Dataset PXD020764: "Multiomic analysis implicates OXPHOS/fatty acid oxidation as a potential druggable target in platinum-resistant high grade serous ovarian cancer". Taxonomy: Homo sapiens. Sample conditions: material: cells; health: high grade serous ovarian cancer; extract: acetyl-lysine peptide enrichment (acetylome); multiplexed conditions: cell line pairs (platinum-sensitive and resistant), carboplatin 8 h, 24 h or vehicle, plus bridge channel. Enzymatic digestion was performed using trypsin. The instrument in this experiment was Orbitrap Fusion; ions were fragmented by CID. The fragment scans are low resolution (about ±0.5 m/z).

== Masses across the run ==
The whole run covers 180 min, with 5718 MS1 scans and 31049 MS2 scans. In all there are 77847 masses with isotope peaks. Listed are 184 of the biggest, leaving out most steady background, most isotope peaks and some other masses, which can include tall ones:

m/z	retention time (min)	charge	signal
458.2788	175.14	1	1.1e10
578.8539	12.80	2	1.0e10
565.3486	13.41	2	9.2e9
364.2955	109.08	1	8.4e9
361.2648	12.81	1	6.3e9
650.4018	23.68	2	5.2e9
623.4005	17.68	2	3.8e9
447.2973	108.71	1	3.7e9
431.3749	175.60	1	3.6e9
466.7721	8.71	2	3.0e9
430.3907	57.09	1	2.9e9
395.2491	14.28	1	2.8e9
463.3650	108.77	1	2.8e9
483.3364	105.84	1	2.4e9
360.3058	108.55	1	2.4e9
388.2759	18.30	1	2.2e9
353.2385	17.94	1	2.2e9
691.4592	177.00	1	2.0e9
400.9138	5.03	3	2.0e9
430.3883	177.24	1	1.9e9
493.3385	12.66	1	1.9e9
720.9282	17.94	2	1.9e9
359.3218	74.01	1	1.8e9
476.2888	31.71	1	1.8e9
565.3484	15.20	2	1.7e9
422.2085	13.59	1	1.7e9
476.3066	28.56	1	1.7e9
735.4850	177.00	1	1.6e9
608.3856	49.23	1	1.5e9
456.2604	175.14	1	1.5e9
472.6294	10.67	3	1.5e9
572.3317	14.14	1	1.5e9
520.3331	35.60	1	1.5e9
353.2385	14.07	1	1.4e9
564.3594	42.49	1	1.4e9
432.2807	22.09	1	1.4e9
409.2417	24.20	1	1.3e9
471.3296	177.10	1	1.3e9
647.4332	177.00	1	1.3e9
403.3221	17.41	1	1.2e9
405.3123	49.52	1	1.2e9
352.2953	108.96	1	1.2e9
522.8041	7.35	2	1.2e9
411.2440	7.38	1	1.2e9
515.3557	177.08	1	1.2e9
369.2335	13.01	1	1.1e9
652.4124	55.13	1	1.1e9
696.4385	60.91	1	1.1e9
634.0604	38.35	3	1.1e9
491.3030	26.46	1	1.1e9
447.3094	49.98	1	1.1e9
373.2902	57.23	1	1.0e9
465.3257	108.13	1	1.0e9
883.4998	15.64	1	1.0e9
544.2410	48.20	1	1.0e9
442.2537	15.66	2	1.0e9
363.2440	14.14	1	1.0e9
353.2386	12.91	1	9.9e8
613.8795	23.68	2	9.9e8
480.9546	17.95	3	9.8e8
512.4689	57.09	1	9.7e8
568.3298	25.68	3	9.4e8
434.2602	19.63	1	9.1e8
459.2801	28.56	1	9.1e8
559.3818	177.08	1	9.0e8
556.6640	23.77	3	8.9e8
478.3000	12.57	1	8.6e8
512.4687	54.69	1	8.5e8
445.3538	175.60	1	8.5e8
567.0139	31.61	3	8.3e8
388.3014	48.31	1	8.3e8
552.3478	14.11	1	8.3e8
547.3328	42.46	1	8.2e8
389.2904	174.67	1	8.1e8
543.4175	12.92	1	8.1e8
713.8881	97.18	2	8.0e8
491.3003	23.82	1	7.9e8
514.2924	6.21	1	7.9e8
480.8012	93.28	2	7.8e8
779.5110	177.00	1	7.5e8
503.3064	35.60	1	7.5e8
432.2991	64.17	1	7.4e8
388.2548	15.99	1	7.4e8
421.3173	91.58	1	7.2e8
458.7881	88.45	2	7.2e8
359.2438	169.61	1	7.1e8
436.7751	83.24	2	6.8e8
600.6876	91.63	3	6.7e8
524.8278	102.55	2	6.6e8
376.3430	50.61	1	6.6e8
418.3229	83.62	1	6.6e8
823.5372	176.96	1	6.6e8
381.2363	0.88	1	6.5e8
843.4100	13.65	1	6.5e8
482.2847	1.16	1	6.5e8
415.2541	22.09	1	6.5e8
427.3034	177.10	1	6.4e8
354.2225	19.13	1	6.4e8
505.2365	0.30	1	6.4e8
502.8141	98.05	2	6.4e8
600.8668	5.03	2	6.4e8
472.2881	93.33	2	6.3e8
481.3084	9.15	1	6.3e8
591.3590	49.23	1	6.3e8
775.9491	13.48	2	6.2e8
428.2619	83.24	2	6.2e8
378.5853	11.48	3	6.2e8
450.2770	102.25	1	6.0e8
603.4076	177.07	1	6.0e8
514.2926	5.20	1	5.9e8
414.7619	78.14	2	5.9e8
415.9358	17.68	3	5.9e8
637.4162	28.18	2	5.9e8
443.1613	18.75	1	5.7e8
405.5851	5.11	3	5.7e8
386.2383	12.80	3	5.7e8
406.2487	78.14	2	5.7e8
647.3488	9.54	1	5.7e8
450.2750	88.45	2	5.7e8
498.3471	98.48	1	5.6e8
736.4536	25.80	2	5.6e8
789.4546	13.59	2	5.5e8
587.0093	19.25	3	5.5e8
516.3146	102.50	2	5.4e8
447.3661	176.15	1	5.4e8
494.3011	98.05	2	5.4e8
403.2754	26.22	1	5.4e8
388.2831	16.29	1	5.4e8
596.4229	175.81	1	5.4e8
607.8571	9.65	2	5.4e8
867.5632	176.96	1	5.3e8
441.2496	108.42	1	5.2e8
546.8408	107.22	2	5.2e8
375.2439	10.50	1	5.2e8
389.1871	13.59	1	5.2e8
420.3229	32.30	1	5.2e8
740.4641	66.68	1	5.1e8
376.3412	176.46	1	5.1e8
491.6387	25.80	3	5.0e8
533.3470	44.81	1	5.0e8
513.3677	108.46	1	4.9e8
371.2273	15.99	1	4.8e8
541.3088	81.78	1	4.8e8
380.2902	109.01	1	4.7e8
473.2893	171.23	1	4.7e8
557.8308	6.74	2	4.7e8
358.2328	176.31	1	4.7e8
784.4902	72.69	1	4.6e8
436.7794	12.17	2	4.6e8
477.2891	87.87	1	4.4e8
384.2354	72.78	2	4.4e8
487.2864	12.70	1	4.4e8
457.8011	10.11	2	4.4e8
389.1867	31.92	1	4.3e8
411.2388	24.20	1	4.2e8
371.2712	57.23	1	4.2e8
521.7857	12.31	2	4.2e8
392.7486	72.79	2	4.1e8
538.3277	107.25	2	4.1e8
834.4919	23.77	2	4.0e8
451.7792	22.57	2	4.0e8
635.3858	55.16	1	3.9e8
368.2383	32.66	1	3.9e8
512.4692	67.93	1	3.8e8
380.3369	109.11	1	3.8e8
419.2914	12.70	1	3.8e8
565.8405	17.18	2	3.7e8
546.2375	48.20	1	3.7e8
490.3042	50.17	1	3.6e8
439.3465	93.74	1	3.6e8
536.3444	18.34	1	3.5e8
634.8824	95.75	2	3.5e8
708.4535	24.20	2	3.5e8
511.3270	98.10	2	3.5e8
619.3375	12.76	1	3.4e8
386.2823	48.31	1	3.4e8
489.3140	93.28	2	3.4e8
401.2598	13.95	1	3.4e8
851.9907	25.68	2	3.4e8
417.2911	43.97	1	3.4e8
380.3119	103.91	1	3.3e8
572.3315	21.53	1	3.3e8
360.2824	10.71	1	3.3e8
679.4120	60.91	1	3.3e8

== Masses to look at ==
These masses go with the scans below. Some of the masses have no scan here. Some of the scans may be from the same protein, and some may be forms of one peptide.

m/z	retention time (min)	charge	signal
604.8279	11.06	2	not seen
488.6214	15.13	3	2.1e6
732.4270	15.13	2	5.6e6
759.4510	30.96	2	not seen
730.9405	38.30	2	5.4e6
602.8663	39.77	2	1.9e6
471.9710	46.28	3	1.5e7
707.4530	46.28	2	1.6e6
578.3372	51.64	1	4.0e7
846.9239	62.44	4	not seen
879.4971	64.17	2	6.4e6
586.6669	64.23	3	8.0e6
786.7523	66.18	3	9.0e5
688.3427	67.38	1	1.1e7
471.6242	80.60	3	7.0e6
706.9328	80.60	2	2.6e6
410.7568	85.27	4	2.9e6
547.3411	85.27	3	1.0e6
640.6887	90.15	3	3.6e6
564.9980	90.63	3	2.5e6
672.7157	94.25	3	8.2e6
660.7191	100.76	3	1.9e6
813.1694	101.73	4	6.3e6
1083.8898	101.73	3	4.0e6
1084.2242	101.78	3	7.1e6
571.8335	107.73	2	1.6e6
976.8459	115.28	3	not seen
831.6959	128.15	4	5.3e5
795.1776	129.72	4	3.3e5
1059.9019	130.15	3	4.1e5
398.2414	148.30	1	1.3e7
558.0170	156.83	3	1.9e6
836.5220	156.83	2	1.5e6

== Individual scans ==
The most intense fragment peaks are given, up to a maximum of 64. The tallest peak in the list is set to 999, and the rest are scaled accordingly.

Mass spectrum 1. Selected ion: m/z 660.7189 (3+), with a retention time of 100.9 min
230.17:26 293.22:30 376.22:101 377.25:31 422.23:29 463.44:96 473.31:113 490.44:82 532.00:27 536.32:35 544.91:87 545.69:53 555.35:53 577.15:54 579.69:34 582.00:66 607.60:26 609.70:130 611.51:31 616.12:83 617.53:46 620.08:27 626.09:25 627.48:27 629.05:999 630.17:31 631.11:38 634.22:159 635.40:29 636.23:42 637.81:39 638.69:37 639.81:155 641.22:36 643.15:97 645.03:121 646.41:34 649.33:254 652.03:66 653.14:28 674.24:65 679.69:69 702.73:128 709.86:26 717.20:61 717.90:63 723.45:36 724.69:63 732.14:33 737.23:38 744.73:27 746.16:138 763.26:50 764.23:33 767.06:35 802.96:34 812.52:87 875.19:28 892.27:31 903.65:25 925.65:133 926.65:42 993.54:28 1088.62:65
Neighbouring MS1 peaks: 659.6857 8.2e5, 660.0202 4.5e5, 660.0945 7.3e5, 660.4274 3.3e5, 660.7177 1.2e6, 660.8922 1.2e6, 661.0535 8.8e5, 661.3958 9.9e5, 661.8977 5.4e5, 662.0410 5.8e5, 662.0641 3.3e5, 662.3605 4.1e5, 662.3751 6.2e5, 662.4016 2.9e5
Possible sequences: {"(+229.16)-LVLSK(+42.01)LYEEGSNK(+229.16)": 0.99}
Fragment annotation: 376.22 is y1, 377.25 is y1 isotope, 463.44 is b6++, 473.31 is y2-NH3, 490.44 is y2, 544.91 is b7++, 555.35 is b3, 609.70 is b8++, 634.22 is y4, 635.40 is y4 isotope, 702.73 is b10++, 746.16 is b11++, 802.96 is b12++, 812.52 is b5, 925.65 is b6, 926.65 is b6 isotope, 1088.62 is b7

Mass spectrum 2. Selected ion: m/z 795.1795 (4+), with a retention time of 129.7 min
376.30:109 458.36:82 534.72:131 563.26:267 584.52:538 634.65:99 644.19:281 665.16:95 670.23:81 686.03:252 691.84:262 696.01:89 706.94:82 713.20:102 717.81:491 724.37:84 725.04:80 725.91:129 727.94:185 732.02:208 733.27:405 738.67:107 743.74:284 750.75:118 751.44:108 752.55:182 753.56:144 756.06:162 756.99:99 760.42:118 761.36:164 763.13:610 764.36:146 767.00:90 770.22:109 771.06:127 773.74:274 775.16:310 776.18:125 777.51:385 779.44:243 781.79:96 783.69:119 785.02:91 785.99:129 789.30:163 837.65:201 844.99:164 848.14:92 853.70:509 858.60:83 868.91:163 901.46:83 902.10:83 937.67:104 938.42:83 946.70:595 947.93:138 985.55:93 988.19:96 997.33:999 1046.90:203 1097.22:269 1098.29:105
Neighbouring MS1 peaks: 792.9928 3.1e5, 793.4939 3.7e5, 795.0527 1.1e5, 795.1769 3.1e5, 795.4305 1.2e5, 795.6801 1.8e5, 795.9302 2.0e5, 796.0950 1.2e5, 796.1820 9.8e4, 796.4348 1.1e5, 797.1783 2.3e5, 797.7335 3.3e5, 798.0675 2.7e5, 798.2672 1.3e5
Possible sequences: {"(+229.16)-GYLPEPVTVTWNSGTLTNGVRTFPSVR": 0.90}
Fragment annotation: 458.36 is y4, 563.26 is b3, 724.37 is y13++, 789.30 is b5, 837.65 is b13++, 853.70 is y16++, 946.70 is y17++, 985.55 is b7, 997.33 is y18++, 1097.22 is y20++

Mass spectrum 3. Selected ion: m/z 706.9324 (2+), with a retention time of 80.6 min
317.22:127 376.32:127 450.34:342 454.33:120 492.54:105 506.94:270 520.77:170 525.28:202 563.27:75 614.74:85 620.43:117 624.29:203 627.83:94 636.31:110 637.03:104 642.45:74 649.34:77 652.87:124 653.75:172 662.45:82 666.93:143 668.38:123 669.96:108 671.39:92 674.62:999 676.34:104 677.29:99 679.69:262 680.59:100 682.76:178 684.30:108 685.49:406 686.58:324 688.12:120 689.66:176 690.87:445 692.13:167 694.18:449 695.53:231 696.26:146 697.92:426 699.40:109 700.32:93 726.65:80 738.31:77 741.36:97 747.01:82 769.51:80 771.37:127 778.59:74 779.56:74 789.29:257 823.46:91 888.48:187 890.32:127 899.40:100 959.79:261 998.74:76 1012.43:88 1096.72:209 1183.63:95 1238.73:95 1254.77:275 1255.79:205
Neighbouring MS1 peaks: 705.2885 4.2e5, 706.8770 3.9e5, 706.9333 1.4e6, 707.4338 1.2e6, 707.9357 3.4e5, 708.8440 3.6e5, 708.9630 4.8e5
Possible sequences: {"(+229.16)-SHAVFQIILR": 0.99}
Fragment annotation: 317.22 is b1, 450.34 is b6++, 454.33 is b2, 525.28 is b3, 563.27 is b8++, 624.29 is b4, 642.45 is y5, 697.92 is parent-H2O++, 771.37 is b5, 789.29 is y6, 888.48 is y7, 899.40 is b6, 959.79 is y8, 1012.43 is b7, 1096.72 is y9, 1238.73 is b9

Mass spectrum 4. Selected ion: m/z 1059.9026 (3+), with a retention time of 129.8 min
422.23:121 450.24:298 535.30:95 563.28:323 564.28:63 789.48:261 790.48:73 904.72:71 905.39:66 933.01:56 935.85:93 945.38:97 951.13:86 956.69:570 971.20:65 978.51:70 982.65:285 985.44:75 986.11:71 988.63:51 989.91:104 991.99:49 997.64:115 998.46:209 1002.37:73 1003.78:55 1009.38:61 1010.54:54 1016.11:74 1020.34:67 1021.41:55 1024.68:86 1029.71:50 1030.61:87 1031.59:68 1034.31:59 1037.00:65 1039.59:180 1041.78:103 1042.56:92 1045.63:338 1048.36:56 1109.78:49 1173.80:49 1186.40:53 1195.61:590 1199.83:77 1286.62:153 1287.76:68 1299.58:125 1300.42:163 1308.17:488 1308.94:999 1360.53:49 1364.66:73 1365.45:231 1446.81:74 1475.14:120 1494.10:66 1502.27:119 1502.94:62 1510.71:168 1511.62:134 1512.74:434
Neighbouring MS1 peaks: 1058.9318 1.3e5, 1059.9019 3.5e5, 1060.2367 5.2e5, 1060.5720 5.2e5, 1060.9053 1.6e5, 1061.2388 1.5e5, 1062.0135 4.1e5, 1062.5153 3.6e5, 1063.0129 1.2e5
The same neutral mass as scan 2, in a different charge state and at about the same time. Recurring here: that scan's b3, b5 and b7.
Possible sequences: {"(+229.16)-GYLPEPVTVTWNSGTLTNGVRTFPSVR": 0.90}
Fragment annotation: 422.23 is a2, 450.24 is b2, 535.30 is a3, 563.28 is b3, 564.28 is b3 isotope, 789.48 is b5, 790.48 is b5 isotope, 985.44 is b7, 1195.61 is y22++, 1286.62 is b10, 1287.76 is b10 isotope, 1308.17 is y24++, 1364.66 is y25++, 1502.27 is b26++

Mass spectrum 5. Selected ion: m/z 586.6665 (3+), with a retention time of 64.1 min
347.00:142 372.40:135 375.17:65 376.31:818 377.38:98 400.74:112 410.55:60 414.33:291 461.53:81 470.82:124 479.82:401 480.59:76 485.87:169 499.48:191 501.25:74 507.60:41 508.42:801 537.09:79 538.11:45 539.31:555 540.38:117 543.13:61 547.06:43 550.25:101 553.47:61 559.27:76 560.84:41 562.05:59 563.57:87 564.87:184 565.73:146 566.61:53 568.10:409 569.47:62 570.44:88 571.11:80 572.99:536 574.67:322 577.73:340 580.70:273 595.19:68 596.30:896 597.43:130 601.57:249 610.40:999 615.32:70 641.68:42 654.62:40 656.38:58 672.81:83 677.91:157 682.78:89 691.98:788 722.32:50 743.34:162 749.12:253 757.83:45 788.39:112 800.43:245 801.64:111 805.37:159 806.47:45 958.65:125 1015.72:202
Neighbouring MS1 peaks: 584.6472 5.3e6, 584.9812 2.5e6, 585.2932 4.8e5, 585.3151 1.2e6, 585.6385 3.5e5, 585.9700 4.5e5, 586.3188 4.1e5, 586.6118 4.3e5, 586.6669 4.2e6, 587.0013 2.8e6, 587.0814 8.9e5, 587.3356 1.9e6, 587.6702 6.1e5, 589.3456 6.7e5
Possible sequences: {"(+229.16)-ALSTGEK(+42.01)GFGYK(+229.16)": 0.99}
Fragment annotation: 372.40 is y4++, 376.31 is y1, 377.38 is y1 isotope, 400.74 is y5++, 414.33 is b2, 470.82 is b7-H2O++, 479.82 is b7++, 485.87 is y6++, 499.48 is b8-H2O++, 501.25 is b3, 508.42 is b8++, 539.31 is y2, 540.38 is y2 isotope, 550.25 is y7++, 572.99 is b9-H2O++, 580.70 is parent-H2O+++, 596.30 is y3, 597.43 is y3 isotope, 610.40 is b10++, 672.81 is y10++, 691.98 is b11++, 743.34 is y4, 788.39 is b6, 800.43 is y5, 958.65 is b7

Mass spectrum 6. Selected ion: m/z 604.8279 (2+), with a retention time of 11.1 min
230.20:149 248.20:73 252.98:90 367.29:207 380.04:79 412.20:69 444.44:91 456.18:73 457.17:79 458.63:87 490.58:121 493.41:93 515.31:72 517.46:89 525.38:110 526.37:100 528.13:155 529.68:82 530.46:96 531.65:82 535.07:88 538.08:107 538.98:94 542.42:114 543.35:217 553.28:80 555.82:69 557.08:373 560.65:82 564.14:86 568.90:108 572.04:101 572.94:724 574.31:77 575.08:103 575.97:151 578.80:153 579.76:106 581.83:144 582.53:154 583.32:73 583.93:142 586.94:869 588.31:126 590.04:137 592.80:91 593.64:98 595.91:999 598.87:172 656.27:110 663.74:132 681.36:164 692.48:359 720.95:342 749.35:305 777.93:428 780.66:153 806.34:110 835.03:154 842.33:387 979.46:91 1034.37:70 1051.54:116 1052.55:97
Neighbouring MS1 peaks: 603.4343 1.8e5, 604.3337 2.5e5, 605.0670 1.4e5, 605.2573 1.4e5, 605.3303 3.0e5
Possible sequences: {"(+229.16)-HWGAPQQR": 0.98}
Fragment annotation: 367.29 is b1, 525.38 is a2, 528.13 is y4, 535.07 is b2-H2O, 553.28 is b2, 595.91 is parent-H2O++, 656.27 is y6, 681.36 is b4, 842.33 is y7, 1034.37 is b7

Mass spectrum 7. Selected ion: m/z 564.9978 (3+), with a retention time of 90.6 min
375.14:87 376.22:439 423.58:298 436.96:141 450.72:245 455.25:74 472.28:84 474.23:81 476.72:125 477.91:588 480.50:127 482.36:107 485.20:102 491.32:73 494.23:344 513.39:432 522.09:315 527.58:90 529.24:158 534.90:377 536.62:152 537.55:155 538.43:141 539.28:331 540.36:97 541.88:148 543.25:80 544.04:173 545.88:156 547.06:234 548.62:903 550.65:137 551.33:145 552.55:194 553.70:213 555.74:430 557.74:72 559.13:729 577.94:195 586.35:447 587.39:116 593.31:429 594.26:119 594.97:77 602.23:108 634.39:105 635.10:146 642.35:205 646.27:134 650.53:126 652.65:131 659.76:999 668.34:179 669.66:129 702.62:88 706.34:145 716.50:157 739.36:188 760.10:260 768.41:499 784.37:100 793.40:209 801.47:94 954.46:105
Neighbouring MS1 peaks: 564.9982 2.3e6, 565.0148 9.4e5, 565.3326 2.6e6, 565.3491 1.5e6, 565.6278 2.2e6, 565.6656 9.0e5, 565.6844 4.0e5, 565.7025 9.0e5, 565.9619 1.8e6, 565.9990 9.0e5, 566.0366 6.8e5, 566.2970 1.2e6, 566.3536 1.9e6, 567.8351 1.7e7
Possible sequences: {"(+229.16)-RLC(+57.02)LQSIAFISR": 0.99}
Fragment annotation: 375.14 is y3, 450.72 is b5++, 494.23 is b6++, 522.09 is y4, 559.13 is parent-H2O+++, 586.35 is b8++, 593.31 is y5, 594.26 is y5 isotope, 642.35 is b3-NH3, 659.76 is b9++, 706.34 is y6, 716.50 is b10++, 760.10 is b11++, 793.40 is y7

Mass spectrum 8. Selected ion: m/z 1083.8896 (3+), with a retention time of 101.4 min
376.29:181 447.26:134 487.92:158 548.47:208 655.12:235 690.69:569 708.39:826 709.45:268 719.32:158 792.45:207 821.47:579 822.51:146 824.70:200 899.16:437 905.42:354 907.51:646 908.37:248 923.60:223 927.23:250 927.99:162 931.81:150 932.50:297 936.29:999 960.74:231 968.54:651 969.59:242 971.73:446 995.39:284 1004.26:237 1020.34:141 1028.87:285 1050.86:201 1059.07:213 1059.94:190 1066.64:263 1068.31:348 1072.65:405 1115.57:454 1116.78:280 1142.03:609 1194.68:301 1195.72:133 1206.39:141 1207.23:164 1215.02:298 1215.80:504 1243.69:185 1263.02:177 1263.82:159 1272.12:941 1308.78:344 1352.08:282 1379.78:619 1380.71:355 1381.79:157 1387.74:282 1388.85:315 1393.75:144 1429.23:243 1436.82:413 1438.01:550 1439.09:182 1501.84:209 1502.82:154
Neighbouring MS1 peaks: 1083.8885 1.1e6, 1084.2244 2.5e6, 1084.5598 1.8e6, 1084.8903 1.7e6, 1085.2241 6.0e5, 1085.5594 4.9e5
Possible sequences: {"(+229.16)-HTGPGILSMANAGPNTNGSQFFIC(+57.02)TAK(+229.16)": 0.99}
Fragment annotation: 376.29 is y1, 447.26 is y2, 548.47 is y3, 655.12 is b11++, 690.69 is b12++, 708.39 is y4, 709.45 is y4 isotope, 719.32 is b13++, 792.45 is b6, 821.47 is y5, 822.51 is y5 isotope, 824.70 is b15++, 905.42 is b7, 907.51 is y14++, 936.29 is y15++, 960.74 is b18++, 968.54 is y6, 969.59 is y6 isotope, 971.73 is y16++, 1004.26 is b19++, 1028.87 is y17++, 1059.07 is b20-H2O++, 1068.31 is b20++, 1115.57 is y7, 1142.03 is b21++, 1194.68 is b10, 1195.72 is b10 isotope, 1215.02 is b22++, 1243.69 is y8, 1272.12 is b23++, 1308.78 is b11, 1352.08 is b24++, 1379.78 is b12, 1380.71 is b12 isotope, 1387.74 is y10, 1436.82 is b13, 1438.01 is b26++, 1501.84 is y11, 1502.82 is y11 isotope

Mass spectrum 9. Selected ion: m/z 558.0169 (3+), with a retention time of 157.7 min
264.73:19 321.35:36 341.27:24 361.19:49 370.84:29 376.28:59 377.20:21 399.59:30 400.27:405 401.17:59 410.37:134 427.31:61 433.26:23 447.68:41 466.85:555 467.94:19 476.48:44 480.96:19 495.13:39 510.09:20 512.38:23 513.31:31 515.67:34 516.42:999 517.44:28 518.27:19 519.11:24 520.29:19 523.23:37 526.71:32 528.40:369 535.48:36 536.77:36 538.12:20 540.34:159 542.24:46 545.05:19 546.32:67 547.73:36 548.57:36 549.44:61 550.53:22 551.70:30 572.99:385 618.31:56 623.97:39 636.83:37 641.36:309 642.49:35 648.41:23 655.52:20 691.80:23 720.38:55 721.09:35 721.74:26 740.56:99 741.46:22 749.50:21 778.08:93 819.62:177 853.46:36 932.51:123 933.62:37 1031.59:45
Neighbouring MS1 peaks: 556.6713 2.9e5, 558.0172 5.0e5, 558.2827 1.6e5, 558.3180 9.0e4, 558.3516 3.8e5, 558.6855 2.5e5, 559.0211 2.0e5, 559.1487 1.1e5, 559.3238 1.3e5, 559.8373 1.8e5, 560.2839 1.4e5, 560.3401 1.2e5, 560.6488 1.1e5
Possible sequences: {"(+229.16)-LYTLVLVLQPQR": 0.99}
Fragment annotation: 370.84 is y6++, 400.27 is y3, 401.17 is y3 isotope, 410.37 is b5++, 427.31 is y7++, 466.85 is b6++, 516.42 is b7++, 528.40 is y4, 572.99 is b8++, 641.36 is y5, 642.49 is y5 isotope, 720.38 is b4, 740.56 is y6 or b11-H2O++, 819.62 is b5, 853.46 is y7, 932.51 is b6, 933.62 is b6 isotope, 1031.59 is b7

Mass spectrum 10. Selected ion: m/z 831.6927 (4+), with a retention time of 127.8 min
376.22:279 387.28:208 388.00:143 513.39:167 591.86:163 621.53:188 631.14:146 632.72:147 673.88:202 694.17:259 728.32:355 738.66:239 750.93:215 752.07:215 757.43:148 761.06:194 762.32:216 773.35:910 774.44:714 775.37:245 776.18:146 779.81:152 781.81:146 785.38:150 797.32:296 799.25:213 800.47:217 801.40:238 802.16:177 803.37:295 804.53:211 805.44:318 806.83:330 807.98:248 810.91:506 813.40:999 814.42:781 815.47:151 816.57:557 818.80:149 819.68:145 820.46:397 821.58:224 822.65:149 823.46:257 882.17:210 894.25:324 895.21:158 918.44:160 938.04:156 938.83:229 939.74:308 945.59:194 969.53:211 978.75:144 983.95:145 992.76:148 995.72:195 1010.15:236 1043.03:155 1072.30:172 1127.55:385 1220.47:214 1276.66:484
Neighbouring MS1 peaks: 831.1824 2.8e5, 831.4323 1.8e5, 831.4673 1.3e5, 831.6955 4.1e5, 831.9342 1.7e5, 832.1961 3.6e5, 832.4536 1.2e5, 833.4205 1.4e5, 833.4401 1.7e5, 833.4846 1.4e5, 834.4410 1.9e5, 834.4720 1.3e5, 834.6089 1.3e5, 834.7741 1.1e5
Possible sequences: {"(+229.16)-SVQFLIQHGFNFNQQ(+0.98)YAQGIPYHK(+229.16)": 0.30, "(+229.16)-SVQFLIQHGFNFN(+0.98)QQYAQGIPYHK(+229.16)": 0.30, "(+229.16)-SVQFLIQHGFNFNQ(+0.98)QYAQGIPYHK(+229.16)": 0.15, "(+229.16)-SVQFLIQHGFN(+0.98)FNQQYAQGIPYHK(+229.16)": 0.10, "something else": 0.15}
Localization is not certain.
Fragment annotation (top candidate): 376.22 is y1, 387.28 is y4++, 513.39 is y2, 591.86 is b8++, 694.17 is b10++, 750.93 is b11++, 773.35 is y4, 803.37 is y18+++, 945.59 is b14++, 969.53 is y14++, 1010.15 is b15++, 1043.03 is y15++, 1127.55 is b17++

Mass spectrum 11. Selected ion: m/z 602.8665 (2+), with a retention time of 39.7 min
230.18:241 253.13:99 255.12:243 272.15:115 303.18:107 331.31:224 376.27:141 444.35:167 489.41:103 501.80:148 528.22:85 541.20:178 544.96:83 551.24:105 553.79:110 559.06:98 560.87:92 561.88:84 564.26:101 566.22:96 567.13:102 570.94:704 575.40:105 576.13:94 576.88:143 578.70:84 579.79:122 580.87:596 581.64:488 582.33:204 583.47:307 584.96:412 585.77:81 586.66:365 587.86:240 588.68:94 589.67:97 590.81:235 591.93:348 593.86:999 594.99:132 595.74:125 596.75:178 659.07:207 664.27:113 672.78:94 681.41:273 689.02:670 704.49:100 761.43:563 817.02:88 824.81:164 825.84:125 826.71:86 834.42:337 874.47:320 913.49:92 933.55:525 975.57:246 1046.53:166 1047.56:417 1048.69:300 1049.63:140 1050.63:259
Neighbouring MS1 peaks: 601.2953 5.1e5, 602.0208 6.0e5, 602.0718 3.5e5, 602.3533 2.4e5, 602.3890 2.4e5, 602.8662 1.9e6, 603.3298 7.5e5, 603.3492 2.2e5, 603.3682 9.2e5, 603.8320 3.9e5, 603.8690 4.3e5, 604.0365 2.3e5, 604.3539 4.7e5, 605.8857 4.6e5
Possible sequences: {"(+229.16)-TIGYK(+42.01)VPR": 0.99}
Fragment annotation: 255.12 is y2-NH3, 272.15 is y2, 303.18 is a1, 331.31 is b1, 444.35 is b2, 541.20 is y4, 593.86 is parent-H2O++, 704.49 is y5, 761.43 is y6, 834.42 is b5, 874.47 is y7, 933.55 is b6

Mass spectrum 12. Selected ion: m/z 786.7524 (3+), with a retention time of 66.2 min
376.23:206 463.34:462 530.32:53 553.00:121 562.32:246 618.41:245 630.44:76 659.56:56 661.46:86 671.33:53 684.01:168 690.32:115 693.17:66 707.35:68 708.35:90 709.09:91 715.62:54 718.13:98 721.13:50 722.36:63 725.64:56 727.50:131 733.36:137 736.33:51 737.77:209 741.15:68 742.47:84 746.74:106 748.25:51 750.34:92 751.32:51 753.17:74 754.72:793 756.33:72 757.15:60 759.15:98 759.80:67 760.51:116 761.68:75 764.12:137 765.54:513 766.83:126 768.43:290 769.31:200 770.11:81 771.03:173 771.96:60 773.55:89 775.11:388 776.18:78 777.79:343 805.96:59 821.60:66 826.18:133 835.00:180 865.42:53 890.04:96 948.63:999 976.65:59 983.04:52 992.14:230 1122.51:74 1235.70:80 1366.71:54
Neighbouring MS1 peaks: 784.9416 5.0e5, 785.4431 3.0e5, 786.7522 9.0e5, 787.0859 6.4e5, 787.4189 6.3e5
Possible sequences: {"(+229.16)-WSSTSSSK(+42.01)IMSQSQVSK(+229.16)": 0.99}
Fragment annotation: 376.23 is y1, 463.34 is y2, 618.41 is b9++, 684.01 is b10++, 690.32 is y4, 727.50 is b11++, 750.34 is a5, 760.51 is y5-NH3 or b5-H2O, 865.42 is b6, 890.04 is b14-H2O++, 948.63 is b15++, 983.04 is b16-H2O++, 992.14 is b16++, 1122.51 is b8, 1235.70 is b9, 1366.71 is b10

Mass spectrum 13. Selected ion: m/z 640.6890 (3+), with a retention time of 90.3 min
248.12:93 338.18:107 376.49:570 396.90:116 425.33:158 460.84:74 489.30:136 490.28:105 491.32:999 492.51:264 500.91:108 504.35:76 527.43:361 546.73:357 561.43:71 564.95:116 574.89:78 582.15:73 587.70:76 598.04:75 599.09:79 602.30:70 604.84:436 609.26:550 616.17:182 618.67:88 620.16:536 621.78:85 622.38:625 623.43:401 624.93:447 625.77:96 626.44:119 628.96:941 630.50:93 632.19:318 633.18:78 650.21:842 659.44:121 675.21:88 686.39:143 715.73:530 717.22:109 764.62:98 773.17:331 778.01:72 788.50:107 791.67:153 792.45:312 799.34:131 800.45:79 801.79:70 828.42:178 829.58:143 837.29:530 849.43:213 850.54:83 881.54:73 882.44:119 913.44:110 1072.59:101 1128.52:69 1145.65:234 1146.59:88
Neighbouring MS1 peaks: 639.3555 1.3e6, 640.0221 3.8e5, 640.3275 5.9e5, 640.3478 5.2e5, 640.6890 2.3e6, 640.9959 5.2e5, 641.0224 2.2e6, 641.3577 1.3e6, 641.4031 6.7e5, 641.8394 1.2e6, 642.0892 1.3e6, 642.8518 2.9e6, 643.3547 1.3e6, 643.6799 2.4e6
Possible sequences: {"(+229.16)-DIDILNSAGK(+42.01)MDK(+229.16)": 0.99}
Fragment annotation: 396.90 is y4++, 425.33 is y5++, 460.84 is y6++, 491.32 is y2, 492.51 is y2 isotope, 500.91 is b7++, 504.35 is y7++, 527.43 is b8-H2O++, 561.43 is y8++, 564.95 is b9++, 622.38 is y3, 650.21 is b10++, 686.39 is b4, 715.73 is b11++, 773.17 is b12++, 788.50 is y12++, 792.45 is y4, 799.34 is b5, 800.45 is b5 isotope, 849.43 is y5, 850.54 is y5 isotope, 913.44 is b6, 1128.52 is b9

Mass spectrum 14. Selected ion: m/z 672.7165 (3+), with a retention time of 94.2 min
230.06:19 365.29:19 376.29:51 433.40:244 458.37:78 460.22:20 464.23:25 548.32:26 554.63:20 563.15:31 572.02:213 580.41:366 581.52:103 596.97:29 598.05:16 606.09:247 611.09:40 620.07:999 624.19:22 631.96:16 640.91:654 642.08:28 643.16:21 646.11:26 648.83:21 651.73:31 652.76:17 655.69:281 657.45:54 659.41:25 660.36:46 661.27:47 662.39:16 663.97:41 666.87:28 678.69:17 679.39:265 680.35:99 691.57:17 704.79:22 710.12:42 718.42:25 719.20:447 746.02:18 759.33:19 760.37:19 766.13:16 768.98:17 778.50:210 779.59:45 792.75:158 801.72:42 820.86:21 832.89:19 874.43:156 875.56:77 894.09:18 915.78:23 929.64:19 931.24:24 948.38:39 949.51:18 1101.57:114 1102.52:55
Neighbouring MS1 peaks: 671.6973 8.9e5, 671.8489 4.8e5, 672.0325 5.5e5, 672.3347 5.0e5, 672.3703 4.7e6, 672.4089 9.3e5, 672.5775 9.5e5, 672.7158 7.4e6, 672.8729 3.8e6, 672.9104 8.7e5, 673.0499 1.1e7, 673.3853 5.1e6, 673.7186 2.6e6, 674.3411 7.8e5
Possible sequences: {"(+229.16)-TEWLDGK(+42.01)HVVFGK(+229.16)": 0.99}
Fragment annotation: 376.29 is y1, 433.40 is y2, 458.37 is y6++, 460.22 is b2, 572.02 is y8++, 580.41 is y3, 581.52 is y3 isotope, 620.07 is b8++, 660.36 is b9-H2O++, 679.39 is y4, 680.35 is y4 isotope, 719.20 is b10++, 778.50 is y5, 779.59 is y5 isotope, 792.75 is b11++, 820.86 is b12++, 874.43 is b5, 875.56 is b5 isotope, 1101.57 is b7, 1102.52 is b7 isotope

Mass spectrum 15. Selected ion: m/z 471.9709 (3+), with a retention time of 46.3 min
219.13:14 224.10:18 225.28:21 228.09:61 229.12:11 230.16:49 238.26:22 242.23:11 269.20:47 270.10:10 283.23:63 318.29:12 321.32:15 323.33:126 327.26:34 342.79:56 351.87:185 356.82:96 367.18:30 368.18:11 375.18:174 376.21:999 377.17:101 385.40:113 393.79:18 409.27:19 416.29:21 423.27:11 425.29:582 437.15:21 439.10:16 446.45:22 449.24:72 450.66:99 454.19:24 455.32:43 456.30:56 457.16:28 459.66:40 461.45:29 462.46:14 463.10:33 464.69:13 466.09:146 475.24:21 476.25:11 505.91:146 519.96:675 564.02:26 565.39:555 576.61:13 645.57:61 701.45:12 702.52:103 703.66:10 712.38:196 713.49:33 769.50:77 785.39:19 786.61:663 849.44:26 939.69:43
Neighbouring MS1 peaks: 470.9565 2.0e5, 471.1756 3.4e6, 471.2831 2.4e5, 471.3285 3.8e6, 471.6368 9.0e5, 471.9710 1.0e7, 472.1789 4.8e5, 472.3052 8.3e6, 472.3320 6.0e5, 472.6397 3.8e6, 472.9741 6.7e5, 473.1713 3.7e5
Possible sequences: {"(+229.16)-HVVFGK(+42.01)VK(+229.16)": 0.99}
Fragment annotation: 238.26 is y2++, 283.23 is b3++, 323.33 is y3++, 351.87 is y4++, 356.82 is b4++, 367.18 is b1, 376.21 is y1, 377.17 is y1 isotope, 385.40 is b5++, 425.29 is y5++, 519.96 is b7++, 565.39 is b3, 645.57 is y3, 702.52 is y4, 703.66 is y4 isotope, 712.38 is b4, 713.49 is b4 isotope, 769.50 is b5, 849.44 is y5, 939.69 is b6

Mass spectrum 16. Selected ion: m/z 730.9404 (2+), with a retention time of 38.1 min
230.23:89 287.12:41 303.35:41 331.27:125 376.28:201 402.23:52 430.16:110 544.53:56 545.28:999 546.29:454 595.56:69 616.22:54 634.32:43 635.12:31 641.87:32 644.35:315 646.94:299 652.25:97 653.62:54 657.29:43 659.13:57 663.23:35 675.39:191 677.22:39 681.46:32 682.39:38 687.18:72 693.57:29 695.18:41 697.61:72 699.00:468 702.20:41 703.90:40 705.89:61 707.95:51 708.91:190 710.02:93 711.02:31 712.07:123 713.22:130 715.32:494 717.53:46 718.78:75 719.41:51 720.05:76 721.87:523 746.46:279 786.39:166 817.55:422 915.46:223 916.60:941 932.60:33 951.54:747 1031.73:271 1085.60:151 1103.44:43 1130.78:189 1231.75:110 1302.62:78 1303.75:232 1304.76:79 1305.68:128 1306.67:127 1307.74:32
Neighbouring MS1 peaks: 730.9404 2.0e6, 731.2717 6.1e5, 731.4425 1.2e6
Possible sequences: {"(+229.16)-TVDVAAEK(+42.01)K(+229.16)": 0.99}
Fragment annotation: 303.35 is a1, 331.27 is b1, 376.28 is y1, 402.23 is a2, 430.16 is b2, 545.28 is b3, 644.35 is b4, 675.39 is y3, 715.32 is b5, 721.87 is parent-H2O++, 746.46 is y4, 786.39 is b6, 817.55 is y5, 915.46 is b7, 916.60 is y6, 1031.73 is y7, 1085.60 is b8, 1130.78 is y8

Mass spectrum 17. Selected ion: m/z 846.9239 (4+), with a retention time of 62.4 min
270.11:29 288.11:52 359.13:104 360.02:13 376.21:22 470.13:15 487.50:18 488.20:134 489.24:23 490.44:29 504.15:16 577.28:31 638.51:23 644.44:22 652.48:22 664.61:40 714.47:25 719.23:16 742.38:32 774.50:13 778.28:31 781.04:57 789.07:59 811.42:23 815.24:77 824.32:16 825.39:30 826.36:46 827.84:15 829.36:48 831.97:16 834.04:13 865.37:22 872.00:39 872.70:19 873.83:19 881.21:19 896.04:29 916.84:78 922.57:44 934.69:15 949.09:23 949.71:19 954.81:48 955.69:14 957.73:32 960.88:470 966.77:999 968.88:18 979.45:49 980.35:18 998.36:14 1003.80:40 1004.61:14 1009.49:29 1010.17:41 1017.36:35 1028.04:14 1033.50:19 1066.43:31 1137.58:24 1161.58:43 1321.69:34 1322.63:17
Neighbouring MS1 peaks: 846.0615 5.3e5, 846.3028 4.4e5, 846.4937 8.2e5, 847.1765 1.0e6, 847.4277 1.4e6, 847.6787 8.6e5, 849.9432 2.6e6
Possible sequences: {"(+42.01)-SSAAEPPPPPPPESAPSK(+42.01)PAASIASGGSNSSNK(+229.16)": 0.99}
Fragment annotation: 270.11 is b3-H2O, 288.11 is b3, 359.13 is b4, 360.02 is b4 isotope, 376.21 is y1, 488.20 is b5, 489.24 is b5 isotope, 577.28 is y3, 778.28 is y5, 789.07 is y15++, 865.37 is y6, 922.57 is y7, 960.88 is y28-H2O+++ or y28-NH3+++, 966.77 is y28+++, 979.45 is y8, 980.35 is y8 isotope, 1066.43 is y9, 1137.58 is y10

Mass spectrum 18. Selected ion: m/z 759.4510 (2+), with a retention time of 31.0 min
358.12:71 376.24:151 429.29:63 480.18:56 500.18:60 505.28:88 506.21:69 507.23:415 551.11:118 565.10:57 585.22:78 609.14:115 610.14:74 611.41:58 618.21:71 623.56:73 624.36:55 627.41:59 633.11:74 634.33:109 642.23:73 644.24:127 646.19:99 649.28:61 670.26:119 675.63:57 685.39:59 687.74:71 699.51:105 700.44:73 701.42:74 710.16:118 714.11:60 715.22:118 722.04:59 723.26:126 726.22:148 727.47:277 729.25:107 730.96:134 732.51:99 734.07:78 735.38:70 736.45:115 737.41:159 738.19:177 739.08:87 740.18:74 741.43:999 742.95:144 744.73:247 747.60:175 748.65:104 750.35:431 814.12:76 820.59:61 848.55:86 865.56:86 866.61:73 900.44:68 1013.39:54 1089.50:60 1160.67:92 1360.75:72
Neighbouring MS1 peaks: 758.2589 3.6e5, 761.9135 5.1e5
Possible sequences: {"(+229.16)-QAAK(+42.01)TEIEK(+229.16)": 0.99}
Fragment annotation: 358.12 is b1, 376.24 is y1, 429.29 is b2, 500.18 is b3, 505.28 is y2, 507.23 is b7++, 618.21 is y3, 670.26 is b4, 747.60 is y4, 748.65 is y4 isotope, 750.35 is parent-H2O++, 848.55 is y5, 900.44 is b6, 1013.39 is b7, 1089.50 is y7, 1160.67 is y8

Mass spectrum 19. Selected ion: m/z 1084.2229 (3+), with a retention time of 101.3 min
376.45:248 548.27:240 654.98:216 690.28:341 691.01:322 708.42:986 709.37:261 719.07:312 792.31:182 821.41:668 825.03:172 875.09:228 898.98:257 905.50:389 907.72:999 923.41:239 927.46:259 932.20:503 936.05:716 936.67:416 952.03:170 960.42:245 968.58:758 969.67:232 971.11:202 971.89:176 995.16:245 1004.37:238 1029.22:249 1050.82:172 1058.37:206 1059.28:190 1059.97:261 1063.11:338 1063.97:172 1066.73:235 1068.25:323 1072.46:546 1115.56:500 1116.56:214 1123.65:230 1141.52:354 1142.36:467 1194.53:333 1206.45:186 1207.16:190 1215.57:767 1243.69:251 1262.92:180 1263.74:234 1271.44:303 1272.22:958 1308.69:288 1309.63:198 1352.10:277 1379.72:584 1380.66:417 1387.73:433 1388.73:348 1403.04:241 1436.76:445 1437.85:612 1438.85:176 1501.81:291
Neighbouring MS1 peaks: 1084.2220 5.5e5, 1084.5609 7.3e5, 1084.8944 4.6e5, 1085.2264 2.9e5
Possible sequences: {"(+229.16)-HTGPGILSMANAGPNTNGSQFFIC(+57.02)TAK(+229.16) picked at isotope +1": 0.85, "something else": 0.15}
Fragment annotation: 548.27 is y3, 654.98 is b11++, 708.42 is y4, 709.37 is y4 isotope, 719.07 is b13++, 792.31 is b6, 821.41 is y5, 875.09 is b16++, 905.50 is b7, 907.72 is y14++, 923.41 is b17-NH3++ or b17-H2O++, 927.46 is y15-NH3++ or y15-H2O++, 932.20 is b17++, 936.05 is y15++, 960.42 is b18++, 968.58 is y6, 969.67 is y6 isotope, 995.16 is b19-H2O++, 1004.37 is b19++, 1068.25 is b20++, 1115.56 is y7, 1116.56 is y7 isotope, 1123.65 is b9, 1141.52 is b21++, 1194.53 is b10, 1215.57 is b22++, 1243.69 is y8, 1271.44 is b23++, 1308.69 is b11, 1309.63 is b11 isotope, 1352.10 is b24++, 1379.72 is b12, 1380.66 is b12 isotope, 1387.73 is y10, 1388.73 is y10 isotope, 1436.76 is b13, 1437.85 is b26++, 1501.81 is y11

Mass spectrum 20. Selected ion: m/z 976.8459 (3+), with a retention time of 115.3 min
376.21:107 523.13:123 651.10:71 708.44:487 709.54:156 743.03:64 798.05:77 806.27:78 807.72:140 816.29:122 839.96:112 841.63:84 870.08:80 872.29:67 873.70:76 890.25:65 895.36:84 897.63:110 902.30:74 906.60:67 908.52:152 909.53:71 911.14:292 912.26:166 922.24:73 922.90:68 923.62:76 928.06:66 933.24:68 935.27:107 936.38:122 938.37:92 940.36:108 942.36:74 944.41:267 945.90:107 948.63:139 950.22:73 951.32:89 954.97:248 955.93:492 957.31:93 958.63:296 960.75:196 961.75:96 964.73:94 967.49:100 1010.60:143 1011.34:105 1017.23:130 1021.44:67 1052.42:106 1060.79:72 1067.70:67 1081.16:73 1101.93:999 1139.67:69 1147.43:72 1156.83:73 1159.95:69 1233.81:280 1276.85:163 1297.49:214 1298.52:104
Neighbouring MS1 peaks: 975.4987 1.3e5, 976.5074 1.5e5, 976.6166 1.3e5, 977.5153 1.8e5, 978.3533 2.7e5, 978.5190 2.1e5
Possible sequences: {"(+229.16)-GDFDENLNYPEQK(+42.01)VVTVGQFK(+229.16) picked at isotope +1": 0.99}
Fragment annotation: 376.21 is y1, 523.13 is y2, 708.44 is y4, 709.54 is y4 isotope, 816.29 is y12++, 897.63 is y13++, 908.52 is y6, 909.53 is y6 isotope, 954.97 is y14++, 1010.60 is b15++, 1011.34 is y15++, 1101.93 is b17-H2O++ or b17-NH3++, 1276.85 is y9 or b20++, 1297.49 is b9, 1298.52 is b9 isotope

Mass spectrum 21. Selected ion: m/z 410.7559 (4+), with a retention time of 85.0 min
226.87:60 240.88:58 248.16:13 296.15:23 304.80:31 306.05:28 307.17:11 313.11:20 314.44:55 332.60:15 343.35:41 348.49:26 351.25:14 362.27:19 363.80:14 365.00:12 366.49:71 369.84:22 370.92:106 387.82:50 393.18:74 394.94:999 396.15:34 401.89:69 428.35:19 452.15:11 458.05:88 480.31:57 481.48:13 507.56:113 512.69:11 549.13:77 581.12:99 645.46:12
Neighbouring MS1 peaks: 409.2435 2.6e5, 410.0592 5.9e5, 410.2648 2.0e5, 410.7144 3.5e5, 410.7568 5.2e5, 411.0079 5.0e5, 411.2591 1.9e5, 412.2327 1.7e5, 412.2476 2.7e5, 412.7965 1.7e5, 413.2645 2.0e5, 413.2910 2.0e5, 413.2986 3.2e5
Possible sequences: {"(+229.16)-LHM(+15.99)VLRPFLLR": 0.95}
Fragment annotation: 240.88 is b2++, 343.35 is b1, 458.05 is y7++, 480.31 is b2, 481.48 is b2 isotope, 507.56 is y8++, 581.12 is y9++

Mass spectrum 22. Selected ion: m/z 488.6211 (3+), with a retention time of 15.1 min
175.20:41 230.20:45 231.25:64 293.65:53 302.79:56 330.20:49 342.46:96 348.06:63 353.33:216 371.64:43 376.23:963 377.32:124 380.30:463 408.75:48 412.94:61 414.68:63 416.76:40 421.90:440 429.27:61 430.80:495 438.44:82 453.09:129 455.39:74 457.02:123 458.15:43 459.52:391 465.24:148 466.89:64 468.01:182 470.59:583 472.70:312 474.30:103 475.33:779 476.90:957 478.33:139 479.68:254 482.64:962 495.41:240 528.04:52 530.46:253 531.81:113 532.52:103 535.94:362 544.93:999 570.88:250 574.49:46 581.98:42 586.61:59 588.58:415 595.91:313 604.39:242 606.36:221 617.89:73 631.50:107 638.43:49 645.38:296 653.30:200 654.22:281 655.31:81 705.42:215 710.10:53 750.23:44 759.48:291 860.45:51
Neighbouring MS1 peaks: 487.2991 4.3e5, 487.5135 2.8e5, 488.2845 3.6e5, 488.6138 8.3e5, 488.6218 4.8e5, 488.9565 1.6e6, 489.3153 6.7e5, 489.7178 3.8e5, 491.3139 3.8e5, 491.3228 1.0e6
Possible sequences: {"(+229.16)-SSQGK(+42.01)TEVK(+229.16)": 0.99}
Fragment annotation: 302.79 is y3++, 353.33 is y4++, 376.23 is y1, 377.32 is y1 isotope, 380.30 is b5++, 421.90 is b6-H2O++, 429.27 is y5-H2O++, 430.80 is b6++, 438.44 is y5++, 466.89 is y6++, 475.33 is y2, 482.64 is parent-H2O+++, 495.41 is b7++, 535.94 is b8-H2O++, 544.93 is b8++, 574.49 is y8++, 604.39 is y3, 705.42 is y4, 759.48 is b5, 860.45 is b6

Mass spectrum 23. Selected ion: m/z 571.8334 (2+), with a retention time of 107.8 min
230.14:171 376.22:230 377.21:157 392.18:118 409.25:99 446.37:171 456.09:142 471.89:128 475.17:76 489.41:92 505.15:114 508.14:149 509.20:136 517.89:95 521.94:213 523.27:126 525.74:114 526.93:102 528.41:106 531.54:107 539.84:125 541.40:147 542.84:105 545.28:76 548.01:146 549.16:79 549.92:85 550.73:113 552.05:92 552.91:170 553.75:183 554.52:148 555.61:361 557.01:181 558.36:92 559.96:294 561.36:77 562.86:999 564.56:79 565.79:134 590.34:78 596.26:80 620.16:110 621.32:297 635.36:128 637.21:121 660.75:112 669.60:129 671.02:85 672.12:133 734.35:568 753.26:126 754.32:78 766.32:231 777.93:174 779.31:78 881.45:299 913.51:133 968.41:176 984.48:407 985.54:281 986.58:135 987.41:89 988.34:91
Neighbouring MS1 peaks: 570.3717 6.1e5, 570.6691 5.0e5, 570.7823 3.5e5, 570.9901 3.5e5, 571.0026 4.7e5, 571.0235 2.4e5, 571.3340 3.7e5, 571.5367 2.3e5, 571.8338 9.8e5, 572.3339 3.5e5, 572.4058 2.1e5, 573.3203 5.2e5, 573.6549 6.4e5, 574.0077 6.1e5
Possible sequences: {"(+229.16)-FMLLFSR": 0.99}
Fragment annotation: 409.25 is y3, 505.15 is y4-NH3, 508.14 is b2, 562.86 is parent-H2O++, 621.32 is b3, 635.36 is y5, 734.35 is b4, 766.32 is y6, 881.45 is b5, 968.41 is b6

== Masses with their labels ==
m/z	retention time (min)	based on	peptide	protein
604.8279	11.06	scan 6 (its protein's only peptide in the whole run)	(+229.16)-HWGAPQQR	PEX16 (rests on one peptide)
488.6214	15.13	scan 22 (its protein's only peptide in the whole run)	(+229.16)-SSQGK(+42.01)TEVK(+229.16)	RBM33 (rests on one peptide)
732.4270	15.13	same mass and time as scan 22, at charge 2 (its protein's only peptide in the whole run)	(+229.16)-SSQGK(+42.01)TEVK(+229.16)	RBM33 (rests on one peptide)
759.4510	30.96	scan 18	(+229.16)-QAAK(+42.01)TEIEK(+229.16)	PSMA3
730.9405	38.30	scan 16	(+229.16)-TVDVAAEK(+42.01)K(+229.16)	SARNP
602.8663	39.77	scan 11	(+229.16)-TIGYK(+42.01)VPR	SMARCA5 (or a close relative)
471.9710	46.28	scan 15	(+229.16)-HVVFGK(+42.01)VK(+229.16)	PPIA
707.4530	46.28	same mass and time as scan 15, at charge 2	(+229.16)-HVVFGK(+42.01)VK(+229.16)	PPIA
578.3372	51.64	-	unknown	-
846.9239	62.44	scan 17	(+42.01)-SSAAEPPPPPPPESAPSK(+42.01)PAASIASGGSNSSNK(+229.16)	SMARCA5
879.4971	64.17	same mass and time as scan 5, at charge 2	(+229.16)-ALSTGEK(+42.01)GFGYK(+229.16)	PPIA
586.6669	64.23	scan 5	(+229.16)-ALSTGEK(+42.01)GFGYK(+229.16)	PPIA
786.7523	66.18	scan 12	(+229.16)-WSSTSSSK(+42.01)IMSQSQVSK(+229.16)	MRE11
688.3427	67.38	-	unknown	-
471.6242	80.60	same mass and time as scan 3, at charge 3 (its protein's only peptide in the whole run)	(+229.16)-SHAVFQIILR	KIF2A (rests on one peptide)
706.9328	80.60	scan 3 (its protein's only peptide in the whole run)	(+229.16)-SHAVFQIILR	KIF2A (rests on one peptide)
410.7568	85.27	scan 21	(+229.16)-LHM(+15.99)VLRPFLLR	SMARCA5
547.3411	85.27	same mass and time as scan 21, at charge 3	(+229.16)-LHM(+15.99)VLRPFLLR	SMARCA5
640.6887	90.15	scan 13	(+229.16)-DIDILNSAGK(+42.01)MDK(+229.16)	SMARCA5
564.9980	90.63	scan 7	(+229.16)-RLC(+57.02)LQSIAFISR	TMEM33
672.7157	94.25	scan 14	(+229.16)-TEWLDGK(+42.01)HVVFGK(+229.16)	PPIA
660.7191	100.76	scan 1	(+229.16)-LVLSK(+42.01)LYEEGSNK(+229.16)	PSMA3
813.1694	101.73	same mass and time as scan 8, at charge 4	(+229.16)-HTGPGILSMANAGPNTNGSQFFIC(+57.02)TAK(+229.16)	PPIA
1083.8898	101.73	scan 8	(+229.16)-HTGPGILSMANAGPNTNGSQFFIC(+57.02)TAK(+229.16)	PPIA
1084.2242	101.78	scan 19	(+229.16)-HTGPGILSMANAGPNTNGSQFFIC(+57.02)TAK(+229.16) picked at isotope +1	PPIA
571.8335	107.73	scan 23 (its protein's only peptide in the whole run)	(+229.16)-FMLLFSR	AP1S1 (or a close relative) (rests on one peptide)
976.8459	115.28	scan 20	(+229.16)-GDFDENLNYPEQK(+42.01)VVTVGQFK(+229.16) picked at isotope +1	VPS29
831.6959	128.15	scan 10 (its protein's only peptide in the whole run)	(+229.16)-SVQFLIQHGFNFNQQ(+0.98)YAQGIPYHK(+229.16) (site uncertain)	TOE1 (rests on one peptide)
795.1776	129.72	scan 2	(+229.16)-GYLPEPVTVTWNSGTLTNGVRTFPSVR	-
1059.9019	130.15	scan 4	(+229.16)-GYLPEPVTVTWNSGTLTNGVRTFPSVR	-
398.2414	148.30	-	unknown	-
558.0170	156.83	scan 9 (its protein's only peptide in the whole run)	(+229.16)-LYTLVLVLQPQR	NUDT1 (rests on one peptide)
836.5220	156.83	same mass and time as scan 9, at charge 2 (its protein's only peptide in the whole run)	(+229.16)-LYTLVLVLQPQR	NUDT1 (rests on one peptide)

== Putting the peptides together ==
- Scans 1 and 18: 2 peptides of Proteasome subunit alpha type-3 (PSMA3, P25788). These scans cover residues 53-65 and 171-179 of its 255 residues.
- Scans 5, 8, 14, 15 and 19: 4 peptides of Peptidyl-prolyl cis-trans isomerase A (PPIA, P62937). These scans cover residues 38-49 and 92-133 of its 165 residues.
- Scans 11, 13, 17 and 21: 4 peptides of SWI/SNF-related matrix-associated actin-dependent regulator of chromatin subfamily A member 5 (SMARCA5, O60264). These scans cover residues 2-34, 384-394, 431-443 and 795-802 of its 1052 residues. 1 of the peptides could also come from a close relative.